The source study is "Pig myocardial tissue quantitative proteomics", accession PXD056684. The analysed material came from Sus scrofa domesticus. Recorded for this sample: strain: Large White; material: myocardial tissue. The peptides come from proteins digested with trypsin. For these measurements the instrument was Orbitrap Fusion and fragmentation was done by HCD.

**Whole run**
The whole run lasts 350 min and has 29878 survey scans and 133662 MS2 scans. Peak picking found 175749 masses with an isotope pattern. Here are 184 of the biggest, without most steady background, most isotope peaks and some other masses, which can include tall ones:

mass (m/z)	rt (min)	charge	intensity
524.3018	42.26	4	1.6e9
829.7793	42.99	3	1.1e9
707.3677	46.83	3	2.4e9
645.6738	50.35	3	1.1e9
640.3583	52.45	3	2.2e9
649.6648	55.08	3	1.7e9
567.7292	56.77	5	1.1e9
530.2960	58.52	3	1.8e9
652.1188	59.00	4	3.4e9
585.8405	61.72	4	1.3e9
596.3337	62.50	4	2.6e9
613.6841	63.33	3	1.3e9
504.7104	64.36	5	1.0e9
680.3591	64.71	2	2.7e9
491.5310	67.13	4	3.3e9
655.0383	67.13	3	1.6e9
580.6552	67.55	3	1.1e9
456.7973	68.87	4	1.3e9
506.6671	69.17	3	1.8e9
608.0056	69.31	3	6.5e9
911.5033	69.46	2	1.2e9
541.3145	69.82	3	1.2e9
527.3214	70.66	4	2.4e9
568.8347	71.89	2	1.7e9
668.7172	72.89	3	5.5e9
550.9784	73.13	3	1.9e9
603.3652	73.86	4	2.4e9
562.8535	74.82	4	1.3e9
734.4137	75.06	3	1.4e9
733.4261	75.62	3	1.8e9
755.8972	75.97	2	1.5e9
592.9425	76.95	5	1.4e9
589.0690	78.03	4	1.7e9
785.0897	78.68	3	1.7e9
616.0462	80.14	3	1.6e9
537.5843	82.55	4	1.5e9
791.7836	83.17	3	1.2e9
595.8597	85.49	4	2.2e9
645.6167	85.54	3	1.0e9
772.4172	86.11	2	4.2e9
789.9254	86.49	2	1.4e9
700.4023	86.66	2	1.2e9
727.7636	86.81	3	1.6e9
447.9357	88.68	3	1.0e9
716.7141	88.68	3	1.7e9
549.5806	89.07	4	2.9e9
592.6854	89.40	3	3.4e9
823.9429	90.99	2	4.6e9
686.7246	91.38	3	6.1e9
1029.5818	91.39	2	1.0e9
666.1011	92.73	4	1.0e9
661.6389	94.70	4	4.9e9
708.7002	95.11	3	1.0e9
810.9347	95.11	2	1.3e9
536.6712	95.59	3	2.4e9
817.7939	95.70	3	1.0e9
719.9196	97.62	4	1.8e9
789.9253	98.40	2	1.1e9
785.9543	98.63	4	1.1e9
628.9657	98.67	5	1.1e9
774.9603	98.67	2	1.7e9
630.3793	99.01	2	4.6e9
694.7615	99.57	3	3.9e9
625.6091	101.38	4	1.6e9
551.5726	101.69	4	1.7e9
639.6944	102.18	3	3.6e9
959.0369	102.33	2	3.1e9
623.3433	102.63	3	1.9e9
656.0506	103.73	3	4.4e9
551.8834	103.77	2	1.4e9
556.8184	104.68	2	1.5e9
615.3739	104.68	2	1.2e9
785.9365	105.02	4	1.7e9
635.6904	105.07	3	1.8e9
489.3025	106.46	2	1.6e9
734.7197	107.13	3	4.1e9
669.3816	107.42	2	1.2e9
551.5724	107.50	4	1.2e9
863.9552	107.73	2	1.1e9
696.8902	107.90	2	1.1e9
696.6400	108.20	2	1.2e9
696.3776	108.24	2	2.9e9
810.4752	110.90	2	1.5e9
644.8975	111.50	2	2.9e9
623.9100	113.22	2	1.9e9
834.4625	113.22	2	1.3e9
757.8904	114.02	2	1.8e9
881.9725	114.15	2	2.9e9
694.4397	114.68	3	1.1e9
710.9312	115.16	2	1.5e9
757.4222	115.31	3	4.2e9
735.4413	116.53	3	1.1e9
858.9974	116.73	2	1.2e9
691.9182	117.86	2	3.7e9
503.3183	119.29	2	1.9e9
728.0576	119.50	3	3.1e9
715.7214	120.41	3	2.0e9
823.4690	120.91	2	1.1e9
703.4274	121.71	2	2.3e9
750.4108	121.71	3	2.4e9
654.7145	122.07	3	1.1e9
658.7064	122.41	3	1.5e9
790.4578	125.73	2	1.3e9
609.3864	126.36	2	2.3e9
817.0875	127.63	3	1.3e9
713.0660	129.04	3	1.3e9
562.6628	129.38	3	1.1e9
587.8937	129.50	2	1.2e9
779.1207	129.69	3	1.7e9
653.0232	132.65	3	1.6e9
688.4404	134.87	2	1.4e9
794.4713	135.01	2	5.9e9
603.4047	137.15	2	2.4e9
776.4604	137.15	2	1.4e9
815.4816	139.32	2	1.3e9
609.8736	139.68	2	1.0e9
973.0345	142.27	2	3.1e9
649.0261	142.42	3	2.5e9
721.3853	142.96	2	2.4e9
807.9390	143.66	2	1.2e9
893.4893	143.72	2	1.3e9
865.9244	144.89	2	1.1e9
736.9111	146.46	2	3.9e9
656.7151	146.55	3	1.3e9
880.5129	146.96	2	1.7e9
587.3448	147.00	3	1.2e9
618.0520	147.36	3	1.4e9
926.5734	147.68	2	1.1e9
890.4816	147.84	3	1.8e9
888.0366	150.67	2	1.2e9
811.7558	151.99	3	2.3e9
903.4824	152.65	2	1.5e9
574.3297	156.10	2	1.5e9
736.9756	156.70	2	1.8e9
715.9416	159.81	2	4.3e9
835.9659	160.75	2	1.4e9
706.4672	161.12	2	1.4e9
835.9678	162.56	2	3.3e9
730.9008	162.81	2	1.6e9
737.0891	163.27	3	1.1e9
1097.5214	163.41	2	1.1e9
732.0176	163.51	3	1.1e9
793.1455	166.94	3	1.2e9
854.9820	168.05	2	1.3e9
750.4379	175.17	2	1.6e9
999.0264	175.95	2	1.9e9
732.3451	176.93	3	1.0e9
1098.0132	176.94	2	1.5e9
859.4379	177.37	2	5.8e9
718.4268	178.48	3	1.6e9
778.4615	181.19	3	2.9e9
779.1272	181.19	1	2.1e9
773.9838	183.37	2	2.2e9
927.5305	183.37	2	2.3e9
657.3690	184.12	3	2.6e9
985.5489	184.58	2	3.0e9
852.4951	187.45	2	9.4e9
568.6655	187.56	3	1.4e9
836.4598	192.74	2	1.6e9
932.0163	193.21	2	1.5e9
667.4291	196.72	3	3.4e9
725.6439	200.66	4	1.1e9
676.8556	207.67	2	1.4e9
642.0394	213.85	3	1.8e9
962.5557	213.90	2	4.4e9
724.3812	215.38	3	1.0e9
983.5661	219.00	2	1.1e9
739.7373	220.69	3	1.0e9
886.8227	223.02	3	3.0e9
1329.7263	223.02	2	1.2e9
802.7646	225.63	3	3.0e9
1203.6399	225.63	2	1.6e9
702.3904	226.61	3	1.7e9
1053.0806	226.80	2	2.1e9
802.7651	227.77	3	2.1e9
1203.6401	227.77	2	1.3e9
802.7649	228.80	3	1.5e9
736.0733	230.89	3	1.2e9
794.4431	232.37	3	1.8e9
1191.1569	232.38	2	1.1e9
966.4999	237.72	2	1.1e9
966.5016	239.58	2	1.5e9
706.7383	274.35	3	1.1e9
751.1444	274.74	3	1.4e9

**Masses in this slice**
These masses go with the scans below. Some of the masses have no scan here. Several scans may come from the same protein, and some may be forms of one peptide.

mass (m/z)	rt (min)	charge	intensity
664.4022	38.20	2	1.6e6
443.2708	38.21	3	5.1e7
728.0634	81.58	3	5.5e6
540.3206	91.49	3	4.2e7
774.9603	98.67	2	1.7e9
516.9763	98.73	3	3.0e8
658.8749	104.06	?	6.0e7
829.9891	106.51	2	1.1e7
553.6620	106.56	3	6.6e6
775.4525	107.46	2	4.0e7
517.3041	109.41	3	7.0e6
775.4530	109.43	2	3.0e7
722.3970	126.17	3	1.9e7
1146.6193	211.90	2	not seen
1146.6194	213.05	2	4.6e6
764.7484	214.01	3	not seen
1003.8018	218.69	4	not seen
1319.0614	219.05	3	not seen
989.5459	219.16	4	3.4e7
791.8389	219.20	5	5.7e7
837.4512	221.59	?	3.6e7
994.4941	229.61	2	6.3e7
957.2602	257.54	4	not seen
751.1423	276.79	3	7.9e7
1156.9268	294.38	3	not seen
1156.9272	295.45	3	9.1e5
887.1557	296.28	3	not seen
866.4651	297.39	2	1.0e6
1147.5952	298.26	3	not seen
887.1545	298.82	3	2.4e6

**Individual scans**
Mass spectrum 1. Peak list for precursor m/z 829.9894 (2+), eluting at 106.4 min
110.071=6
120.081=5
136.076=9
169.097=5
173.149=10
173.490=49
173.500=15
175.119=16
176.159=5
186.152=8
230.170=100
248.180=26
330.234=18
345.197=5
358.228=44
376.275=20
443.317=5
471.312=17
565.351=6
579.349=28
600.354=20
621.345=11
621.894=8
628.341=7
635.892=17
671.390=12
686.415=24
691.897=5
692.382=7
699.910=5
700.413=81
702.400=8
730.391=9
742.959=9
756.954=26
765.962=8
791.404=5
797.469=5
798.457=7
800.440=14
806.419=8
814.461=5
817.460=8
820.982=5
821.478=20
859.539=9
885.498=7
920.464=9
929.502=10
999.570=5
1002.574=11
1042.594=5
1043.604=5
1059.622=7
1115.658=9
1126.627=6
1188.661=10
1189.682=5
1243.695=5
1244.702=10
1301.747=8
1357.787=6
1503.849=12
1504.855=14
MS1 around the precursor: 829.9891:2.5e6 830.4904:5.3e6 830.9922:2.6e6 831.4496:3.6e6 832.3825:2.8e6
Peak annotations: {"230.170": "intact tag", "700.413": "b8++", "358.228": "b1+", "579.349": "b6++", "756.954": "b9++", "821.478": "precursor-NH3++", "600.354": "b3+", "330.234": "a1+", "471.312": "b2+", "635.892": "b7++", "800.440": "b5+", "671.390": "b4+", "1188.661": "y8+", "859.539": "y5+", "1301.747": "y9+", "1059.622": "y7+", "1043.604": "y7-NH3+ M+1", "443.317": "a2+", "820.982": "precursor-H2O++", "1042.594": "y7-NH3+", "691.897": "b8-NH3++"}
Shortlist:
#1 [+229.1629]-QLEAEK[+229.1629]LELQ: 99%
From: Myosin-7 (MYH7, P79293)

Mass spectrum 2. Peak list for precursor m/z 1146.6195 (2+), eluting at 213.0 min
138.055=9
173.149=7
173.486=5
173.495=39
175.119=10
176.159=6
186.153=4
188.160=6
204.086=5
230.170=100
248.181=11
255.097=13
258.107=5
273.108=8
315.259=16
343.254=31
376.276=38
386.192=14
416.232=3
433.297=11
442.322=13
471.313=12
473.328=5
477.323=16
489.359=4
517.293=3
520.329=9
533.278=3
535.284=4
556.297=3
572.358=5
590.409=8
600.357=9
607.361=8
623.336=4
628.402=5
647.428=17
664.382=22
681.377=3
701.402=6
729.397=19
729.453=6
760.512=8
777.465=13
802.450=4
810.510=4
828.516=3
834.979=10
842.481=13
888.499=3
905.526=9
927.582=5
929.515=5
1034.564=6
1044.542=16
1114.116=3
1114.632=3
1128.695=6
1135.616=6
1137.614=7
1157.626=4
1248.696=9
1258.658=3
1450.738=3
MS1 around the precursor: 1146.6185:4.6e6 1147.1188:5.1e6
Peak annotations: {"230.170": "intact tag", "376.276": "y1+", "343.254": "b1+", "664.382": "y5+", "729.397": "b4+", "1044.542": "b7+", "315.259": "a1+", "842.481": "b5+", "777.465": "y6+", "471.313": "b2+", "433.297": "y2+", "1248.696": "y10+", "600.357": "b3+", "905.526": "y7+", "520.329": "y3+", "607.361": "y4+", "1137.614": "precursor-H2O++", "701.402": "a4+", "1034.564": "y8+", "1135.616": "y9+", "258.107": "int. QE", "572.358": "a3+", "929.515": "b6+", "1157.626": "b8+", "888.499": "y7-NH3+"}
Shortlist:
#1 [+229.1629]-LQEEISDLTEQLGSSGK[+229.1629]: 99%
From: Myosin-7 (MYH7, P79293)

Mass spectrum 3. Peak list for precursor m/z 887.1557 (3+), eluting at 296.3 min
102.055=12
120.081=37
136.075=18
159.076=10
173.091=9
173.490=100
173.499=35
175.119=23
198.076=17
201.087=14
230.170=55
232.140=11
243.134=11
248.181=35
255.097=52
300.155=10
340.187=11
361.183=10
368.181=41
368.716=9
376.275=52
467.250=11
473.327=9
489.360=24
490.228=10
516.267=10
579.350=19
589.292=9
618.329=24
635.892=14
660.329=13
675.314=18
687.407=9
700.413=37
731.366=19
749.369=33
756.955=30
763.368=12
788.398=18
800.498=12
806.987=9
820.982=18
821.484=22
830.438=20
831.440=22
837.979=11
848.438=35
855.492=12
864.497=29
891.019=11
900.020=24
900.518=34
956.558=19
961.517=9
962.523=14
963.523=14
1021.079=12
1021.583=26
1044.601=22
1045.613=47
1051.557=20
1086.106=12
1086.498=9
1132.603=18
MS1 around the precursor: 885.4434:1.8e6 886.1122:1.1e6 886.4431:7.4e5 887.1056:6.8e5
Compared with scan 1, this peptide measures about 1000.48 Da heavier. Shared peaks include scan 1's b6++, b7++, b8++ and b9++.
Peak annotations: {"230.170": "intact tag", "700.413": "b8++", "900.518": "b12++ M+1", "756.955": "b9++", "864.497": "b11++", "1021.583": "b14++ M+1", "900.020": "b12++", "821.484": "b10++ M+1", "956.558": "b13++", "579.350": "b6++", "820.982": "b10++", "635.892": "b7++", "102.055": "immonium E", "855.492": "b11-H2O++", "1021.079": "b14++", "891.019": "b12-H2O++"}
Shortlist:
#1 [+229.1629]-QLEAEK[+229.1629]LELQSALEEAEASL: 65%
From: Myosin-7 (MYH7, P79293), if the peptide is right

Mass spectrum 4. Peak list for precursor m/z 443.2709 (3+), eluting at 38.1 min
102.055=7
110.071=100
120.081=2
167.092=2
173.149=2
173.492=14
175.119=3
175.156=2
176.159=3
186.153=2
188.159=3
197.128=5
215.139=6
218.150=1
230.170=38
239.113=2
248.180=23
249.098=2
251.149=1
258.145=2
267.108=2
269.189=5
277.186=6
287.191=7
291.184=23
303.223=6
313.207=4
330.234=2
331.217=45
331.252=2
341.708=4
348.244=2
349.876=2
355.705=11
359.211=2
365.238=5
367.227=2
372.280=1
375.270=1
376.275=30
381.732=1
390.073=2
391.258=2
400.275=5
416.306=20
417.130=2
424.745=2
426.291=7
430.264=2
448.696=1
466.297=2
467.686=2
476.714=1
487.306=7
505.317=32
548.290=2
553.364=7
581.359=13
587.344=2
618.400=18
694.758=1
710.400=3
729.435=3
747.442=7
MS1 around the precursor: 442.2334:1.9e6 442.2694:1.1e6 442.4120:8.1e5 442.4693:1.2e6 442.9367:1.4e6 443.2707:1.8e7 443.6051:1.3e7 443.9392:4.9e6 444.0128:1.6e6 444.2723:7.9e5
Peak annotations: {"110.071": "immonium H", "331.217": "b1+", "230.170": "intact tag", "505.317": "y2+", "376.275": "y1+", "291.184": "b3++", "416.306": "a2+", "618.400": "y3+", "581.359": "b3+", "355.705": "b4++", "747.442": "y4+", "426.291": "b2-H2O+", "102.055": "immonium E", "487.306": "y2-H2O+", "553.364": "a3+", "303.223": "a1+", "710.400": "b4+", "729.435": "y4-H2O+", "249.098": "int. HE-H2O", "267.108": "int. HE", "239.113": "int. HE-CO", "251.149": "int. IH"}
Shortlist:
#1 [+229.1629]-TIHELEK[+229.1629]: 90%
From: Myosin-7 (MYH7, P79293)

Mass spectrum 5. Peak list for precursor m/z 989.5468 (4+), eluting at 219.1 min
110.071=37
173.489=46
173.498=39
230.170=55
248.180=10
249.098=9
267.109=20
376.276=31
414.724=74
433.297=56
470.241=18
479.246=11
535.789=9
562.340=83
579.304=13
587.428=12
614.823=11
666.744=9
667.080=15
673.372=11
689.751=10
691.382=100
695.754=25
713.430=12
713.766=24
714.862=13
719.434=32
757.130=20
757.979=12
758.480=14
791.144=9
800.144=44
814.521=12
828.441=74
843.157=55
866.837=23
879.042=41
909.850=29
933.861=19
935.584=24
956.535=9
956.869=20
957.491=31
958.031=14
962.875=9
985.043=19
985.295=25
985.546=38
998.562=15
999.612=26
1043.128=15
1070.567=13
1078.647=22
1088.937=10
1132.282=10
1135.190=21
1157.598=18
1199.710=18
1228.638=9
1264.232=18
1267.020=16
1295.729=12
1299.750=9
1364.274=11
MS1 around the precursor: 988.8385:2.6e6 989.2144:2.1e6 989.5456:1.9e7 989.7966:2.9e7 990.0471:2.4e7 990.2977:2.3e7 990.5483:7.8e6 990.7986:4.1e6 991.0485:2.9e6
Peak annotations: {"691.382": "y4+", "562.340": "y3+", "828.441": "y5+", "414.724": "y5++", "433.297": "y2+", "843.157": "b16+++", "230.170": "intact tag", "800.144": "b15+++", "879.042": "b9++", "985.546": "precursor-NH3++++ M+1", "110.071": "immonium H", "719.434": "b13+++", "376.276": "y1+", "957.491": "y6+", "909.850": "b18+++", "999.612": "b11++", "985.295": "precursor-NH3++++", "695.754": "b12+++", "935.584": "b10++", "866.837": "b17+++", "1078.647": "b13++", "1135.190": "b14++", "757.130": "b14+++", "267.109": "int. EH", "985.043": "precursor-H2O++++", "470.241": "y6-H2O++", "1199.710": "b15++", "1264.232": "b16++", "1157.598": "y8+", "1043.128": "b12++", "667.080": "b11+++ M+1", "758.480": "b7++ M+1", "1070.567": "y7+", "714.862": "y11++", "579.304": "y8++", "814.521": "b8++", "587.428": "b1+", "757.979": "b7++", "673.372": "y4-H2O+", "1364.274": "b18++", "479.246": "y6++", "614.823": "y9++", "1088.937": "b23+++", "1299.750": "b17++", "535.789": "y7++", "1228.638": "y9+", "666.744": "b11+++", "249.098": "int. EH-H2O"}
Shortlist:
#1 [+229.1629]-K[+229.1629]QLEAEK[+229.1629]LELQSALEEAEASLEHEEGK[+229.1629]: 99%
From: Myosin-7 (MYH7, P79293)

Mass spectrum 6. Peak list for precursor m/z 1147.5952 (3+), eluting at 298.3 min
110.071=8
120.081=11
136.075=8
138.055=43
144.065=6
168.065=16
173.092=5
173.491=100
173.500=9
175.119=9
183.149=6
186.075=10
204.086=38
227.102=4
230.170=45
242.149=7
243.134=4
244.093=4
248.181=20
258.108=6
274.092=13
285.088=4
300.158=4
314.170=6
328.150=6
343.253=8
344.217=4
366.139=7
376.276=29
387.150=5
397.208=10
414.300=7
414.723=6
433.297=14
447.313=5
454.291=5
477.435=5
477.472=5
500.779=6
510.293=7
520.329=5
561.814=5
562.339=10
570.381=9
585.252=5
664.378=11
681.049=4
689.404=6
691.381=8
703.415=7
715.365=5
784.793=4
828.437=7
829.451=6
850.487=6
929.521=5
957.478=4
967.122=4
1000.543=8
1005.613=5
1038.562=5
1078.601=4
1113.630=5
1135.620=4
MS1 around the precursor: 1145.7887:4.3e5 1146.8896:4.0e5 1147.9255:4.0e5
Peak annotations: nothing assigned
Shortlist: unknown

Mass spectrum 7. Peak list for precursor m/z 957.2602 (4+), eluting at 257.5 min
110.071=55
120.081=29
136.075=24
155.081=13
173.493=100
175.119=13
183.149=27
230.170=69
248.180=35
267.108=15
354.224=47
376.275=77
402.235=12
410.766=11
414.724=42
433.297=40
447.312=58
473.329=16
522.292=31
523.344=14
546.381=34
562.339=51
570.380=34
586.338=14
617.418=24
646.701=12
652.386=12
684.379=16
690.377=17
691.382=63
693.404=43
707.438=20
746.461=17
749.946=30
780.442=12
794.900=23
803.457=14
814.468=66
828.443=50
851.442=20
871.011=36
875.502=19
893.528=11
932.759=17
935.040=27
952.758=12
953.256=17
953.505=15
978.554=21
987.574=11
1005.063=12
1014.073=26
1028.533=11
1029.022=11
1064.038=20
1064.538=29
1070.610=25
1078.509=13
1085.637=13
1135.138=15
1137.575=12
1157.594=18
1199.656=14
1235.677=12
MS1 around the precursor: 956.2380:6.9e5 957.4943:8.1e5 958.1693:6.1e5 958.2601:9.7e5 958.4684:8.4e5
Peak annotations: {"376.275": "y1+", "230.170": "intact tag", "814.468": "b9++", "691.382": "y4+", "110.071": "immonium H", "562.339": "y3+", "828.443": "y5+", "693.404": "b7++", "414.724": "y5++", "433.297": "y2+", "871.011": "b10++", "749.946": "b8++", "935.040": "b11++", "1014.073": "b13++", "1070.610": "b14++", "978.554": "b12++", "1157.594": "y8+", "267.108": "int. EH", "1135.138": "b15++", "1199.656": "b16++", "586.338": "b2+", "952.758": "precursor-H2O++++", "1005.063": "b13-H2O++"}
Shortlist:
#1 [+229.1629]-K[+100.0160]QLEAEK[+229.1629]LELQSALEEAEASLEHEEGK[+229.1629]: 45%
From: Myosin-7 (MYH7, P79293), if the peptide is right

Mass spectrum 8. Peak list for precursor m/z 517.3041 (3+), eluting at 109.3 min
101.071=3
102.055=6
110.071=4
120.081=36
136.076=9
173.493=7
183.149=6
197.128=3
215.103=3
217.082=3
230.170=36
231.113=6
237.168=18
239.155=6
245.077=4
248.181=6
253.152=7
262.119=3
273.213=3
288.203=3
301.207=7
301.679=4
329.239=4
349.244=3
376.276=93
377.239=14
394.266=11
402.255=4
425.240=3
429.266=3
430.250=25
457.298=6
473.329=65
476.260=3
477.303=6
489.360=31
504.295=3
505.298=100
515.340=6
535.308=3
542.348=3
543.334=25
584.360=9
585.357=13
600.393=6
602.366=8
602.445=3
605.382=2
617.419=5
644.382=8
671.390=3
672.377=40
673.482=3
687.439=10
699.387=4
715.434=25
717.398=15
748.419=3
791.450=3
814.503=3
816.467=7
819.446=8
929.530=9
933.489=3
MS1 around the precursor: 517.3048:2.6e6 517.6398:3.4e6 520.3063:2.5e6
Peak annotations: {"376.276": "y1+", "672.377": "b4+", "230.170": "intact tag", "120.081": "immonium F", "489.360": "y2+", "543.334": "b3+", "430.250": "b2+", "644.382": "a4+", "819.446": "b5+", "301.207": "b1+", "600.393": "y3-NH3+", "102.055": "immonium E", "515.340": "a3+", "617.419": "y3+", "402.255": "a2+", "933.489": "b6+", "101.071": "immonium Q", "791.450": "a5+", "504.295": "y6++", "273.213": "a1+"}
Shortlist:
#1 [+229.1629]-AQ[+0.9840]LEFNQIK[+229.1629]: 99%
From: Myosin-7 (MYH7, P79293)

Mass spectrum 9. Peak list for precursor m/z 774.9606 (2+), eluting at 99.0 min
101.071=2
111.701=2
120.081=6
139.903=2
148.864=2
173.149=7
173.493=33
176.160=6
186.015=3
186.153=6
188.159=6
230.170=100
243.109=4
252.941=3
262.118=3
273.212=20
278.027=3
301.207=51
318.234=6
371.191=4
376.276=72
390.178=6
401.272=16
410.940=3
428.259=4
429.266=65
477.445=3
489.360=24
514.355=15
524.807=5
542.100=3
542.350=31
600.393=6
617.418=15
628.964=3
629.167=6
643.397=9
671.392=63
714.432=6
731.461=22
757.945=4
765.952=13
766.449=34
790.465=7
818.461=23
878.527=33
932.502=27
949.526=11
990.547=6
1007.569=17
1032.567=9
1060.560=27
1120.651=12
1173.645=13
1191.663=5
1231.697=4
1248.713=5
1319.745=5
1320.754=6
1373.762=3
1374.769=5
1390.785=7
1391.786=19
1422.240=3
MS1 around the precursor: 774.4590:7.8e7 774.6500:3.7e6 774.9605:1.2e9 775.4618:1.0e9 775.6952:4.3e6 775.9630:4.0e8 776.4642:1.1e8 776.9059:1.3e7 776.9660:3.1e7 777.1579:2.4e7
Against scan 8, this peptide measures about 0.98 Da lighter. Shared peaks include that scan's b1+, y1+, y2+ and y3+. Moved by the same mass: scan 8's b2+ to 429.266, b3+ to 542.350, b4+ to 671.392, b5+ to 818.461, b6+ to 932.502.
Peak annotations: {"230.170": "intact tag", "376.276": "y1+", "429.266": "b2+", "671.392": "b4+", "301.207": "b1+", "766.449": "precursor-NH3++", "878.527": "y5+", "542.350": "b3+", "1060.560": "b7+", "932.502": "b6+", "489.360": "y2+", "818.461": "b5+", "731.461": "y4+", "273.212": "a1+", "1007.569": "y6+", "401.272": "a2+", "514.355": "a3+", "617.418": "y3+", "765.952": "precursor-H2O++", "1173.645": "b8+", "1120.651": "y7+", "643.397": "a4+", "1032.567": "a7+", "790.465": "a5+", "714.432": "y4-NH3+", "600.393": "y3-NH3+", "390.178": "int. FNQ", "120.081": "immonium F", "990.547": "y6-NH3+", "1248.713": "y8+", "243.109": "int. NQ", "371.191": "int. QLE", "1231.697": "y8-NH3+", "262.118": "int. FN", "101.071": "immonium Q"}
Shortlist:
#1 [+229.1629]-AQLEFNQIK[+229.1629]: 99%
From: Myosin-7 (MYH7, P79293)

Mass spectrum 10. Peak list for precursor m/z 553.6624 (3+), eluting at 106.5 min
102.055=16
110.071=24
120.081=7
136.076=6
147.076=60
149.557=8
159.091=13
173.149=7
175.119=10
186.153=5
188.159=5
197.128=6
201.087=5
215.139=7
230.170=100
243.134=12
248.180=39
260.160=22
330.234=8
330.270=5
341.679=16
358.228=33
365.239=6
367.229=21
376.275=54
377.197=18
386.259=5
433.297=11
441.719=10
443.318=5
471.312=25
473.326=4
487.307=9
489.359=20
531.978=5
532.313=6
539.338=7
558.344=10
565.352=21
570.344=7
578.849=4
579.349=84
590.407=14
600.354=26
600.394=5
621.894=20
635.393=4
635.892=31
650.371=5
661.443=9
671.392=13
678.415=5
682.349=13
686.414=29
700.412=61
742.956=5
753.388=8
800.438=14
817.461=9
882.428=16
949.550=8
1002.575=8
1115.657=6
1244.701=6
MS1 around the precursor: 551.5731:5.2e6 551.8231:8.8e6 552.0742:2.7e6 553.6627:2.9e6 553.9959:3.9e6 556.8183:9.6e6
Same neutral mass as scan 1, in a different charge state and at about the same time. The peaks in common include that scan's b1+, b2+, b3+, b4+, b5+, b6++, b7++ and b8++.
Peak annotations: {"230.170": "intact tag", "579.349": "b6++", "700.412": "b8++", "147.076": "y1+", "358.228": "b1+", "635.892": "b7++", "600.354": "b3+", "471.312": "b2+", "260.160": "y2+", "102.055": "immonium E", "800.438": "b5+", "671.392": "b4+", "243.134": "y2-NH3+", "558.344": "int. AEK[+229.1629]", "330.234": "a1+", "570.344": "b6-H2O++", "600.394": "int. EK[+229.1629]L", "443.318": "a2+"}
Shortlist:
#1 [+229.1629]-QLEAEK[+229.1629]LELQ: 99%
From: Myosin-7 (MYH7, P79293)

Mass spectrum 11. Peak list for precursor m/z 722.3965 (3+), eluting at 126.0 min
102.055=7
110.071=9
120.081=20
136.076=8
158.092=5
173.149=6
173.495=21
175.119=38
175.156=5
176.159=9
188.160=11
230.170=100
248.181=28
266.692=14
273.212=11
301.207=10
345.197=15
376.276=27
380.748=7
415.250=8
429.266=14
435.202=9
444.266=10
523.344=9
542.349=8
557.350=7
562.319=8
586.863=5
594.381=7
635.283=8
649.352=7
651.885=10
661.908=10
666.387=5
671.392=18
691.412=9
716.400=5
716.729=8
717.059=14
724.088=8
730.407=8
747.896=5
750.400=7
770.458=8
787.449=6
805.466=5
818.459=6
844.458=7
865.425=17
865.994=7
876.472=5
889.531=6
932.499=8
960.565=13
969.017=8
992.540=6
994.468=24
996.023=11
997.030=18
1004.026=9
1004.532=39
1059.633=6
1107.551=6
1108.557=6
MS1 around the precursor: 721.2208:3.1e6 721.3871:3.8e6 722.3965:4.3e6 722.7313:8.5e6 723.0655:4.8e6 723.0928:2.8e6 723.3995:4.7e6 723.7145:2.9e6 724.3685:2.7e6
Compared with scan 9, the neutral mass is about 616.26 Da heavier. Recurring here: scan 9's b1+, b2+, b3+, b4+, b5+ and b6+. Moved by the same mass: that scan's y1+ to 992.540 (y6+ here).
Peak annotations: {"230.170": "intact tag", "175.119": "y1+", "120.081": "immonium F", "671.392": "b4+", "429.266": "b2+", "717.059": "precursor-NH3+++ M+1", "273.212": "a1+", "301.207": "b1+", "435.202": "y3+", "542.349": "b3+", "635.283": "y5+", "932.499": "b6+", "716.729": "precursor-NH3+++", "865.994": "b11++", "102.055": "immonium E", "992.540": "y6+", "818.459": "b5+", "158.092": "y1-NH3+", "747.896": "y10++", "716.400": "precursor-H2O+++"}
Shortlist:
#1 [+229.1629]-AQLEFNQIK[+229.1629]AEMER: 99%
From: Myosin-7 (MYH7, P79293)
Likely also present: [+229.1629]-GQFSTDELVAEVEK[+229.1629]R [z=3] - b2+ 415.250, b3+ 562.319, b4+ 649.352, b5+ 750.400, b6+ 865.425, y5+ 889.531, y6+ 960.565, b7+ 994.468, y7+ 1059.633, b8+ 1107.551

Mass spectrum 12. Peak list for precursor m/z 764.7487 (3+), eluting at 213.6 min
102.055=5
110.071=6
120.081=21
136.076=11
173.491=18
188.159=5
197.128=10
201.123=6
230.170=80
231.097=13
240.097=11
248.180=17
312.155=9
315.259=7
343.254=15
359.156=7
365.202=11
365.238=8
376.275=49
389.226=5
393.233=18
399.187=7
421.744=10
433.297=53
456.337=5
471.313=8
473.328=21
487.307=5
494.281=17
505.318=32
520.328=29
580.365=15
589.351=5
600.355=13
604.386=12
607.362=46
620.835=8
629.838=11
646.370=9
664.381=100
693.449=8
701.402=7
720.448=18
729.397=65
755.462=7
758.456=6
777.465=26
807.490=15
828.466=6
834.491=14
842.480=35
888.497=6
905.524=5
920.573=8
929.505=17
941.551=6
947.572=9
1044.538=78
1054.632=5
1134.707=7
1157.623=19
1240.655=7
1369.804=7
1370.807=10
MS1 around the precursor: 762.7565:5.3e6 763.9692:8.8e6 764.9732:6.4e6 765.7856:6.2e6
The same neutral mass as scan 2, in a different charge state. Recurring here: that scan's b8+, y1+, y2+, y3+, y4+, y5+, y6+ and y7+.
Peak annotations: {"664.381": "y5+", "230.170": "intact tag", "1044.538": "b7+", "729.397": "b4+", "433.297": "y2+", "376.275": "y1+", "607.362": "y4+", "842.480": "b5+", "520.328": "y3+", "777.465": "y6+", "1157.623": "b8+", "929.505": "b6+", "343.254": "b1+", "600.355": "b3+", "231.097": "int. TE", "646.370": "y5-H2O+", "471.313": "b2+", "701.402": "a4+", "359.156": "int. TEQ", "1240.655": "b9-H2O+", "315.259": "a1+", "201.123": "int. IS", "888.497": "y7-NH3+", "102.055": "immonium E", "905.524": "y7+", "589.351": "y4-H2O+"}
Shortlist:
#1 [+229.1629]-LQEEISDLTEQLGSSGK[+229.1629]: 99%
From: Myosin-7 (MYH7, P79293)

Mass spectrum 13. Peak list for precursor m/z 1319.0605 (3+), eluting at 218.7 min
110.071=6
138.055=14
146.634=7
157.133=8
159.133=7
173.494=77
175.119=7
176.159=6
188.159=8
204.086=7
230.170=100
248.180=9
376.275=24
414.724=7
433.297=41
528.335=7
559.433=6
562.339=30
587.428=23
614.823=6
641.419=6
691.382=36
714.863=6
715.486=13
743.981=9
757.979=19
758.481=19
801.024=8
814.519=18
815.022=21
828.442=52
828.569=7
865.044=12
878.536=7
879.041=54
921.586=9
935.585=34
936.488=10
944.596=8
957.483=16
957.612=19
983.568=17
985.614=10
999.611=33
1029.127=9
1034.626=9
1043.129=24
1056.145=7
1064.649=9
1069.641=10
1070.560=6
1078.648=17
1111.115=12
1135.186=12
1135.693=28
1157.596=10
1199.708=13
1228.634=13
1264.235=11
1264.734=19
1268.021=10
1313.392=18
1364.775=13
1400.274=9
The same neutral mass as scan 5, in a different charge state and at about the same time. The peaks in common include that scan's y5+, y5++, y6+, y7+, y8+, y9+, y9++ and y11++.
Peak annotations: {"230.170": "intact tag", "879.041": "b9++", "828.442": "y5+", "433.297": "y2+", "691.382": "y4+", "935.585": "b10++", "999.611": "b11++", "562.339": "y3+", "1135.693": "b14++ M+1", "376.275": "y1+", "1043.129": "b12++", "587.428": "b1+", "815.022": "b8++ M+1", "758.481": "b7++ M+1", "1264.734": "b16++ M+1", "757.979": "b7++", "957.612": "b4+", "1313.392": "precursor-NH3+++", "814.519": "b8++", "1078.648": "b13++", "957.483": "y6+", "1228.634": "y9+", "1199.708": "b15++", "715.486": "b2+", "1135.186": "b14++", "1264.235": "b16++", "1157.596": "y8+", "1069.641": "b13-H2O++", "828.569": "b3+", "414.724": "y5++", "1070.560": "y7+", "559.433": "a1+", "614.823": "y9++", "714.863": "y11++", "110.071": "immonium H"}
Shortlist:
#1 [+229.1629]-K[+229.1629]QLEAEK[+229.1629]LELQSALEEAEASLEHEEGK[+229.1629]: 99%
From: Myosin-7 (MYH7, P79293)

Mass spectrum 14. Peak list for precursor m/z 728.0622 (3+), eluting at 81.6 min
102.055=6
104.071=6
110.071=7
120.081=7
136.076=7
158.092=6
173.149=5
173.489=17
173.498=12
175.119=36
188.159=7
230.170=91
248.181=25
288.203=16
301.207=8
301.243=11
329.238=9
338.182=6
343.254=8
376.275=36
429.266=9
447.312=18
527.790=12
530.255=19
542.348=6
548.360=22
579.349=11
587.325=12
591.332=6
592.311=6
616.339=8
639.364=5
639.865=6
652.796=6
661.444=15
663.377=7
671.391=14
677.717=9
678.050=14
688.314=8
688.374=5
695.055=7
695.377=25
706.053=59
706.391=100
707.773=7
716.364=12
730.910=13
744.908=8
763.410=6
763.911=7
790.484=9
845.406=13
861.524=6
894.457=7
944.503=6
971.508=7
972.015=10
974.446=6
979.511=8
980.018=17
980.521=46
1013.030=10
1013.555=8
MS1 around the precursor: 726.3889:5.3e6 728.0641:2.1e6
Peak annotations: {"706.391": "precursor-CH4SO+++", "230.170": "intact tag", "175.119": "y1+", "671.391": "b4+", "429.266": "b2+", "301.207": "b1+", "616.339": "y8-H2O++", "120.081": "immonium F", "542.348": "b3+", "102.055": "immonium E", "158.092": "y1-NH3+"}
Shortlist:
#1 [+229.1629]-AQLEFNQIK[+229.1629]AEM[+15.9949]ER at M+1: 55%
From: Myosin-7 (MYH7, P79293), if the peptide is right

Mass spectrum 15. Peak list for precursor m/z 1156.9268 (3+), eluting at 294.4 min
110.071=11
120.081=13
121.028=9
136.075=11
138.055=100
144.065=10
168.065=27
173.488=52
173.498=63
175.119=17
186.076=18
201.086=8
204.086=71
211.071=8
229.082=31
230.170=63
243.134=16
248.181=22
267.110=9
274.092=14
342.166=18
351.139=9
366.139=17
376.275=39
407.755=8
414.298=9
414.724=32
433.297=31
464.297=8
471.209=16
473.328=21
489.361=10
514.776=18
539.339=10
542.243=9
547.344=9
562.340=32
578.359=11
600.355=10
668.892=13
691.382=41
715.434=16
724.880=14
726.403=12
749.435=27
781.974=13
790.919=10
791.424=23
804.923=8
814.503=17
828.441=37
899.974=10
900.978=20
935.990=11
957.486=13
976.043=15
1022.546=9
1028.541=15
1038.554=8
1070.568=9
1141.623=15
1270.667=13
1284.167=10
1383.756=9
Peak annotations: {"230.170": "intact tag", "691.382": "y4+", "376.275": "y1+", "828.441": "y5+", "414.724": "y5++", "562.340": "y3+", "433.297": "y2+", "514.776": "b6++", "1141.623": "b7+", "1028.541": "b6+", "957.486": "y6+", "1270.667": "b8+", "110.071": "immonium H", "790.919": "b11-H2O++", "600.355": "b3+", "1070.568": "y7+", "1383.756": "b9+"}
Shortlist:
#1 [+229.1629]-QLEAEK[+100.0160]LELQSALEEAEASLEHEEGK[+229.1629]: 35%
From: Myosin-7 (MYH7, P79293), if the peptide is right

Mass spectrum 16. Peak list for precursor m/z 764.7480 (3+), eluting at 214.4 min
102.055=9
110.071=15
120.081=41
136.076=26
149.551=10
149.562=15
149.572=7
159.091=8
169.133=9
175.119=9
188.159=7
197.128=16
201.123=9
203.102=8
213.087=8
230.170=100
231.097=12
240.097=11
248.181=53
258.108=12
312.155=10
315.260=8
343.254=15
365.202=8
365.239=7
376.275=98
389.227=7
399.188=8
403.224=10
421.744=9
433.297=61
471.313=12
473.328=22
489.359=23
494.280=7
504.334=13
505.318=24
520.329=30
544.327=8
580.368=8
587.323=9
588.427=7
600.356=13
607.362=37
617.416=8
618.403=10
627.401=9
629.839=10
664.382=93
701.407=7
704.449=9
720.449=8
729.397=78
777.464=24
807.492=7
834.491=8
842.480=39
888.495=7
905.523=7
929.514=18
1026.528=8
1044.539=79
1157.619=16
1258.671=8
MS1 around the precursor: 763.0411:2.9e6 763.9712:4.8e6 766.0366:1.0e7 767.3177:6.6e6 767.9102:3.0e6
The same precursor as scan 12. Recurring here: that scan's b8+, y1+, y2+, y3+, y4+, y5+, y6+ and y7+.
Peak annotations: {"230.170": "intact tag", "376.275": "y1+", "664.382": "y5+", "1044.539": "b7+", "729.397": "b4+", "433.297": "y2+", "842.480": "b5+", "607.362": "y4+", "520.329": "y3+", "777.464": "y6+", "929.514": "b6+", "1157.619": "b8+", "343.254": "b1+", "600.356": "b3+", "258.108": "int. QE", "231.097": "int. TE", "471.313": "b2+", "240.097": "int. QE-H2O", "201.123": "int. IS", "102.055": "immonium E", "203.102": "int. TE-CO", "1258.671": "b9+", "1026.528": "b7-H2O+", "213.087": "int. TE-H2O", "315.260": "a1+", "888.495": "y7-NH3+", "701.407": "a4+", "905.523": "y7+"}
Shortlist:
#1 [+229.1629]-LQEEISDLTEQLGSSGK[+229.1629]: 99%
From: Myosin-7 (MYH7, P79293)

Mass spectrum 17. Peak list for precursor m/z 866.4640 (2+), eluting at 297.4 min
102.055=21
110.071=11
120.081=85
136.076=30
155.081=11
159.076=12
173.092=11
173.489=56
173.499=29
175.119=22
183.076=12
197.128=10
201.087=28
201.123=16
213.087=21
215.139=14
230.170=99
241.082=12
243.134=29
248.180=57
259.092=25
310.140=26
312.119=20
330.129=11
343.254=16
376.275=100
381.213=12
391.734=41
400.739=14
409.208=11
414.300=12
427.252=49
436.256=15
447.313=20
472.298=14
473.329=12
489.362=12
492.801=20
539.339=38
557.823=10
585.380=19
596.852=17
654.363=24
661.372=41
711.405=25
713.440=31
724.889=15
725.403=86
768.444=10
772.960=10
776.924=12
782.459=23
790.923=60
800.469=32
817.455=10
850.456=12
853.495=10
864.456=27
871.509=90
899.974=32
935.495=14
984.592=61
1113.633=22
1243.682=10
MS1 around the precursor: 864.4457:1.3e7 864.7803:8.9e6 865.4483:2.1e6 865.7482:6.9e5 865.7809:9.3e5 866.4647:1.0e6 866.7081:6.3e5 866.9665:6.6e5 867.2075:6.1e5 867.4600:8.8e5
Peak annotations: {"230.170": "intact tag", "871.509": "b6+", "984.592": "b7+", "800.469": "b5+", "713.440": "b4+", "782.459": "b5-H2O+", "1113.633": "b8+", "102.055": "immonium E", "585.380": "b3+", "343.254": "b1+", "201.123": "y2-H2O+", "472.298": "b2+", "853.495": "b6-H2O+"}
Shortlist:
#1 [+229.1629]-LELQSALEEAEASL: 99%
From: Myosin-7 (MYH7, P79293)

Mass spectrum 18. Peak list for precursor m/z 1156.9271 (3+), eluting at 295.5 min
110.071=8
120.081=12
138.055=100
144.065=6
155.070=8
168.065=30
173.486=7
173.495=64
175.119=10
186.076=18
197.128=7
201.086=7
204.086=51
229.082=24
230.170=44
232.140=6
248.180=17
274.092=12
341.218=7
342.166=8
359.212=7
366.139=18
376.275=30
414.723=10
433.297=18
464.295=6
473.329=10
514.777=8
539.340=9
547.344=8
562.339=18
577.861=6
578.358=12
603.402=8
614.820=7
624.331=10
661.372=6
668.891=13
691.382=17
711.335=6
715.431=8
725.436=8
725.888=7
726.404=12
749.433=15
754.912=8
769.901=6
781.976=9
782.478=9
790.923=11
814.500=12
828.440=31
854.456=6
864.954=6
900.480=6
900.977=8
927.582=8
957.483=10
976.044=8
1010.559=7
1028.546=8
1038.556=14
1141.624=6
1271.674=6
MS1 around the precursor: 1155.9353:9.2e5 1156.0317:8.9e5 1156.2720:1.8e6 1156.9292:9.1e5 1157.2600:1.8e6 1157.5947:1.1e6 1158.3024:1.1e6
Peak annotations: nothing assigned
Shortlist: no reliable match

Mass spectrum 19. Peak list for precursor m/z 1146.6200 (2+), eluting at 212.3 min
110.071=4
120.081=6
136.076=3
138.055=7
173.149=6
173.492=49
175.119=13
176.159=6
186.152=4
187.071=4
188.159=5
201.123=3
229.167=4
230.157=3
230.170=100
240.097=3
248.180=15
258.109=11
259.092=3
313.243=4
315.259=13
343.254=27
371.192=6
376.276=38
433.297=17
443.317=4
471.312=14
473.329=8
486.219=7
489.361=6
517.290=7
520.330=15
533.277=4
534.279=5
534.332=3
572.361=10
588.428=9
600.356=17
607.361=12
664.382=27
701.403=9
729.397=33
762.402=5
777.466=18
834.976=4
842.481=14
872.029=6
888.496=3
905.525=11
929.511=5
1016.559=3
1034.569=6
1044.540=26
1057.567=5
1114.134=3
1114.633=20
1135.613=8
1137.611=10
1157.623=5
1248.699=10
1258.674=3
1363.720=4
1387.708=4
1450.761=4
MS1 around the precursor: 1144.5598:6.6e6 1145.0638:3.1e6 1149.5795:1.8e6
Same precursor as scan 2. Shared peaks include scan 2's y3+, y4+, y5+, y6+, y7+, y8+, y9+ and y10+.
Peak annotations: {"230.170": "intact tag", "376.276": "y1+", "729.397": "b4+", "664.382": "y5+", "343.254": "b1+", "1044.540": "b7+", "777.466": "y6+", "600.356": "b3+", "433.297": "y2+", "520.330": "y3+", "471.312": "b2+", "842.481": "b5+", "315.259": "a1+", "607.361": "y4+", "905.525": "y7+", "258.109": "int. QE", "1137.611": "precursor-H2O++", "572.361": "a3+", "1248.699": "y10+", "701.403": "a4+", "1135.613": "y9+", "1034.569": "y8+", "371.192": "int. EQL", "1157.623": "b8+", "929.511": "b6+", "1363.720": "y11+", "1387.708": "b10+", "443.317": "a2+", "1450.761": "y12+", "1258.674": "b9+", "888.496": "y7-NH3+", "259.092": "int. EE", "1016.559": "y8-H2O+", "240.097": "int. QE-H2O", "201.123": "int. IS"}
Shortlist:
#1 [+229.1629]-LQEEISDLTEQLGSSGK[+229.1629]: 99%
From: Myosin-7 (MYH7, P79293)

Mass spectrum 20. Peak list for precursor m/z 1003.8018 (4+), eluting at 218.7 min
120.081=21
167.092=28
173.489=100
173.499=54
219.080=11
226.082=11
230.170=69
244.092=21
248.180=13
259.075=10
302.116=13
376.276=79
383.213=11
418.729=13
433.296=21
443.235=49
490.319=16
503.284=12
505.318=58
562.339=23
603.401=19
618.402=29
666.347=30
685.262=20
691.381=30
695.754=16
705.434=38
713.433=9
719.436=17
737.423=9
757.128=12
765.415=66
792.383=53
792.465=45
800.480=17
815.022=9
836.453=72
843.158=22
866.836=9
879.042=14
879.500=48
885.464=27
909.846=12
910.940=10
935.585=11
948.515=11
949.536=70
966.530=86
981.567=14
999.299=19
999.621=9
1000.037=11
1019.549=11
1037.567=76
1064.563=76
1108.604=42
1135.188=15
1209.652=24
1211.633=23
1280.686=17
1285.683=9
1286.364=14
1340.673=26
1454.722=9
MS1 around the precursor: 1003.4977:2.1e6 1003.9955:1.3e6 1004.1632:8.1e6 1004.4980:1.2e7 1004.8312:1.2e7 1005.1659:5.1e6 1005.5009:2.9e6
Against scan 13, the neutral mass is about 57.02 Da heavier. Shared peaks include scan 13's b9++, b10++, b11++, b14++, y1+, y2+, y3+ and y4+. Shifted by that mass, divided by the ion's charge: scan 13's y5+ to 885.464, y5++ to 443.235.
Peak annotations: {"376.276": "y1+", "230.170": "intact tag", "443.235": "y5++", "691.381": "y4+", "885.464": "y5+", "562.339": "y3+", "843.158": "b16+++", "433.296": "y2+", "999.299": "precursor-H2O++++", "719.436": "b13+++", "695.754": "b12+++", "1135.188": "b14++", "879.042": "b9++", "757.128": "b14+++", "909.846": "b18+++", "935.585": "b10++", "866.836": "b17+++", "999.621": "b11++"}
Shortlist:
#1 [+229.1629]-K[+229.1629]QLEAEK[+229.1629]LELQSALEEAEASLEH[+57.0215]EEGK[+229.1629]: 75%
From: Myosin-7 (MYH7, P79293), if the peptide is right

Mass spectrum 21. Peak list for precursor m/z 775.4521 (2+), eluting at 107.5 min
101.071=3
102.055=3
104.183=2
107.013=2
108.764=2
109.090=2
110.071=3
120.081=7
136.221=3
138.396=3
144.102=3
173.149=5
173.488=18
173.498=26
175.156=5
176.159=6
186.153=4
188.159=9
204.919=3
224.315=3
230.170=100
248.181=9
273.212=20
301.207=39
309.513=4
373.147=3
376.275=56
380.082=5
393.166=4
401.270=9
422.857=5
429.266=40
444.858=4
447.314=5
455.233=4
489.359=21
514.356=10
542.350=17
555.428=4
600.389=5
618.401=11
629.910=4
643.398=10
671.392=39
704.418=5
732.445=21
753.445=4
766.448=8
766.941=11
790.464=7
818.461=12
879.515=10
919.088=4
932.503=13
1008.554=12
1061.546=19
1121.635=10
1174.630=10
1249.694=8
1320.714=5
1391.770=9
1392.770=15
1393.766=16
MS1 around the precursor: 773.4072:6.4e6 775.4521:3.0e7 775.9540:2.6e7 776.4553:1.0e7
Same neutral mass as scan 8, at another charge, but 2 min earlier. A modification may sit on another residue here, which would move the fragments between the two sites. Shared peaks include that scan's b1+, y1+ and y2+.
Peak annotations: {"230.170": "intact tag", "376.275": "y1+", "429.266": "b2+", "301.207": "b1+", "671.392": "b4+", "489.359": "y2+", "732.445": "y4+", "273.212": "a1+", "1061.546": "b7+", "542.350": "b3+", "932.503": "b6+", "818.461": "b5+", "1008.554": "y6+", "766.941": "precursor-NH3++", "618.401": "y3+", "879.515": "y5+", "1121.635": "y7+", "643.398": "a4+", "514.356": "a3+", "1174.630": "b8+", "401.270": "a2+", "766.448": "precursor-H2O++", "1249.694": "y8+", "790.464": "a5+", "120.081": "immonium F", "600.389": "y3-H2O+", "102.055": "immonium E", "101.071": "immonium Q"}
Shortlist:
#1 [+229.1629]-AQLEFNQ[+0.9840]IK[+229.1629]: 99%
From: Myosin-7 (MYH7, P79293)

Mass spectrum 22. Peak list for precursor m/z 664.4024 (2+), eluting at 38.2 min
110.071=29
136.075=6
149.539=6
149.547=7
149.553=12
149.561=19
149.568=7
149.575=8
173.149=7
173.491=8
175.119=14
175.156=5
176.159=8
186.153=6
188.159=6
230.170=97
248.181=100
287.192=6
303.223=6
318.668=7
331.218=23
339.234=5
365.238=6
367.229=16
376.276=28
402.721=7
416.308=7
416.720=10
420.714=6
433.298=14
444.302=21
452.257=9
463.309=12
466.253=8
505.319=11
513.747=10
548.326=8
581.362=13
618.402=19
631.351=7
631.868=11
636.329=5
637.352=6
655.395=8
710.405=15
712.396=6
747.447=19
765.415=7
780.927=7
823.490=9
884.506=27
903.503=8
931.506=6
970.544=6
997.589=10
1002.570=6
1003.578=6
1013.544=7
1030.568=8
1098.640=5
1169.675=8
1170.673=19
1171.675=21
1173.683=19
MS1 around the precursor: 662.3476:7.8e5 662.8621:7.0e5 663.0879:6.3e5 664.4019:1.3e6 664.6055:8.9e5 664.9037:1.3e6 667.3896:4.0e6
Same neutral mass as scan 4, at another charge and at about the same time. Shared peaks include that scan's b1+, b3+, b4+, y1+, y2+, y3+ and y4+.
Peak annotations: {"230.170": "intact tag", "110.071": "immonium H", "376.276": "y1+", "884.506": "y5+", "331.218": "b1+", "444.302": "b2+", "618.402": "y3+", "747.447": "y4+", "710.405": "b4+", "581.362": "b3+", "505.319": "y2+", "997.589": "y6+", "823.490": "b5+", "655.395": "precursor-H2O++", "416.308": "a2+", "303.223": "a1+"}
Shortlist:
#1 [+229.1629]-TIHELEK[+229.1629]: 99%
From: Myosin-7 (MYH7, P79293)

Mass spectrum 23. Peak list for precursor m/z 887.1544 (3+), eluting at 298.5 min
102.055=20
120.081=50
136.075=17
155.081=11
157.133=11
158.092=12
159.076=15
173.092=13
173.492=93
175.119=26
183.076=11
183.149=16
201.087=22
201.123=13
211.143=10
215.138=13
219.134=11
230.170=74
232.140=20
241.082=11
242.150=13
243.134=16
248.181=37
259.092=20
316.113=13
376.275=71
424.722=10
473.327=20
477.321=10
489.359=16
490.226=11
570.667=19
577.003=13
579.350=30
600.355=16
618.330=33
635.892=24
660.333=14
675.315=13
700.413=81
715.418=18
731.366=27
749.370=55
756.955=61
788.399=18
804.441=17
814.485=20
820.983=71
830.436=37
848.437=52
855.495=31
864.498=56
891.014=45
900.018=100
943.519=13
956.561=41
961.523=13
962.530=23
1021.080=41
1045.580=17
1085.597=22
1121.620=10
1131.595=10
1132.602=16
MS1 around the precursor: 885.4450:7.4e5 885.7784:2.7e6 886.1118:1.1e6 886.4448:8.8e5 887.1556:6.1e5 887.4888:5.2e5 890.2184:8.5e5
Compared with scan 10, this peptide measures about 1000.48 Da heavier. The peaks in common include scan 10's b3+, b6++, b7++ and b8++.
Peak annotations: {"900.018": "b12++", "700.413": "b8++", "230.170": "intact tag", "820.983": "b10++", "756.955": "b9++", "864.498": "b11++", "891.014": "b12-H2O++", "1021.080": "b14++", "956.561": "b13++", "855.495": "b11-H2O++", "579.350": "b6++", "635.892": "b7++", "1085.597": "b15++", "102.055": "immonium E", "600.355": "b3+", "201.123": "y2-H2O+", "219.134": "y2+"}
Shortlist:
#1 [+229.1629]-QLEAEK[+229.1629]LELQSALEEAEASL: 99%
From: Myosin-7 (MYH7, P79293)

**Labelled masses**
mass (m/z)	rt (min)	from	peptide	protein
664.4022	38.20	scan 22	[+229.1629]-TIHELEK[+229.1629]	MYH7
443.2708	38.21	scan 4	[+229.1629]-TIHELEK[+229.1629]	MYH7
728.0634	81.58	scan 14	[+229.1629]-AQLEFNQIK[+229.1629]AEM[+15.9949]ER at M+1 (uncertain)	MYH7, if the peptide is right
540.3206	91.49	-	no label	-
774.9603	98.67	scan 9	[+229.1629]-AQLEFNQIK[+229.1629]	MYH7
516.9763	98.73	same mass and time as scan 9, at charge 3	[+229.1629]-AQLEFNQIK[+229.1629]	MYH7
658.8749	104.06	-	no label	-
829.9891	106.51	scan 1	[+229.1629]-QLEAEK[+229.1629]LELQ	MYH7
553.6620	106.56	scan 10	[+229.1629]-QLEAEK[+229.1629]LELQ	MYH7
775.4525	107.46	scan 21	[+229.1629]-AQLEFNQ[+0.9840]IK[+229.1629]	MYH7
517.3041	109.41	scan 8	[+229.1629]-AQ[+0.9840]LEFNQIK[+229.1629]	MYH7
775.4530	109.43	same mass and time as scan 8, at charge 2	[+229.1629]-AQ[+0.9840]LEFNQIK[+229.1629]	MYH7
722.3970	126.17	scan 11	[+229.1629]-AQLEFNQIK[+229.1629]AEMER	MYH7
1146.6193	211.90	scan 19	[+229.1629]-LQEEISDLTEQLGSSGK[+229.1629]	MYH7
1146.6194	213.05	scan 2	[+229.1629]-LQEEISDLTEQLGSSGK[+229.1629]	MYH7
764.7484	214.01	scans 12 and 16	[+229.1629]-LQEEISDLTEQLGSSGK[+229.1629]	MYH7
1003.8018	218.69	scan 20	[+229.1629]-K[+229.1629]QLEAEK[+229.1629]LELQSALEEAEASLEH[+57.0215]EEGK[+229.1629] (uncertain)	MYH7, if the peptide is right
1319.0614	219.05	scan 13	[+229.1629]-K[+229.1629]QLEAEK[+229.1629]LELQSALEEAEASLEHEEGK[+229.1629]	MYH7
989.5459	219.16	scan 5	[+229.1629]-K[+229.1629]QLEAEK[+229.1629]LELQSALEEAEASLEHEEGK[+229.1629]	MYH7
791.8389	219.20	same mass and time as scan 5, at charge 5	[+229.1629]-K[+229.1629]QLEAEK[+229.1629]LELQSALEEAEASLEHEEGK[+229.1629]	MYH7
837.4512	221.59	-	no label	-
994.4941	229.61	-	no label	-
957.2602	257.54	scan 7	[+229.1629]-K[+100.0160]QLEAEK[+229.1629]LELQSALEEAEASLEHEEGK[+229.1629] (only a guess)	MYH7, if the peptide is right
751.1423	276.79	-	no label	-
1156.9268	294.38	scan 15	[+229.1629]-QLEAEK[+100.0160]LELQSALEEAEASLEHEEGK[+229.1629] (only a guess)	MYH7, if the peptide is right
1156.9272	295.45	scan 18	no label	-
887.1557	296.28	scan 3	[+229.1629]-QLEAEK[+229.1629]LELQSALEEAEASL (uncertain)	MYH7, if the peptide is right
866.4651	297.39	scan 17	[+229.1629]-LELQSALEEAEASL	MYH7
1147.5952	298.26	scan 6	no label	-
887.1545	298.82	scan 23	[+229.1629]-QLEAEK[+229.1629]LELQSALEEAEASL	MYH7

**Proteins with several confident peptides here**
- Scans 1, 2, 4, 5, 8, 9, 10, 11, 12, 13, 16, 17, 19, 21, 22 and 23: 8 peptides of Myosin-7 (MYH7, P79293). These scans cover residues 1505-1528, 1531-1557 and 1561-1574 of its 1935 residues. Scans 3, 7, 14, 15 and 20 may belong here too.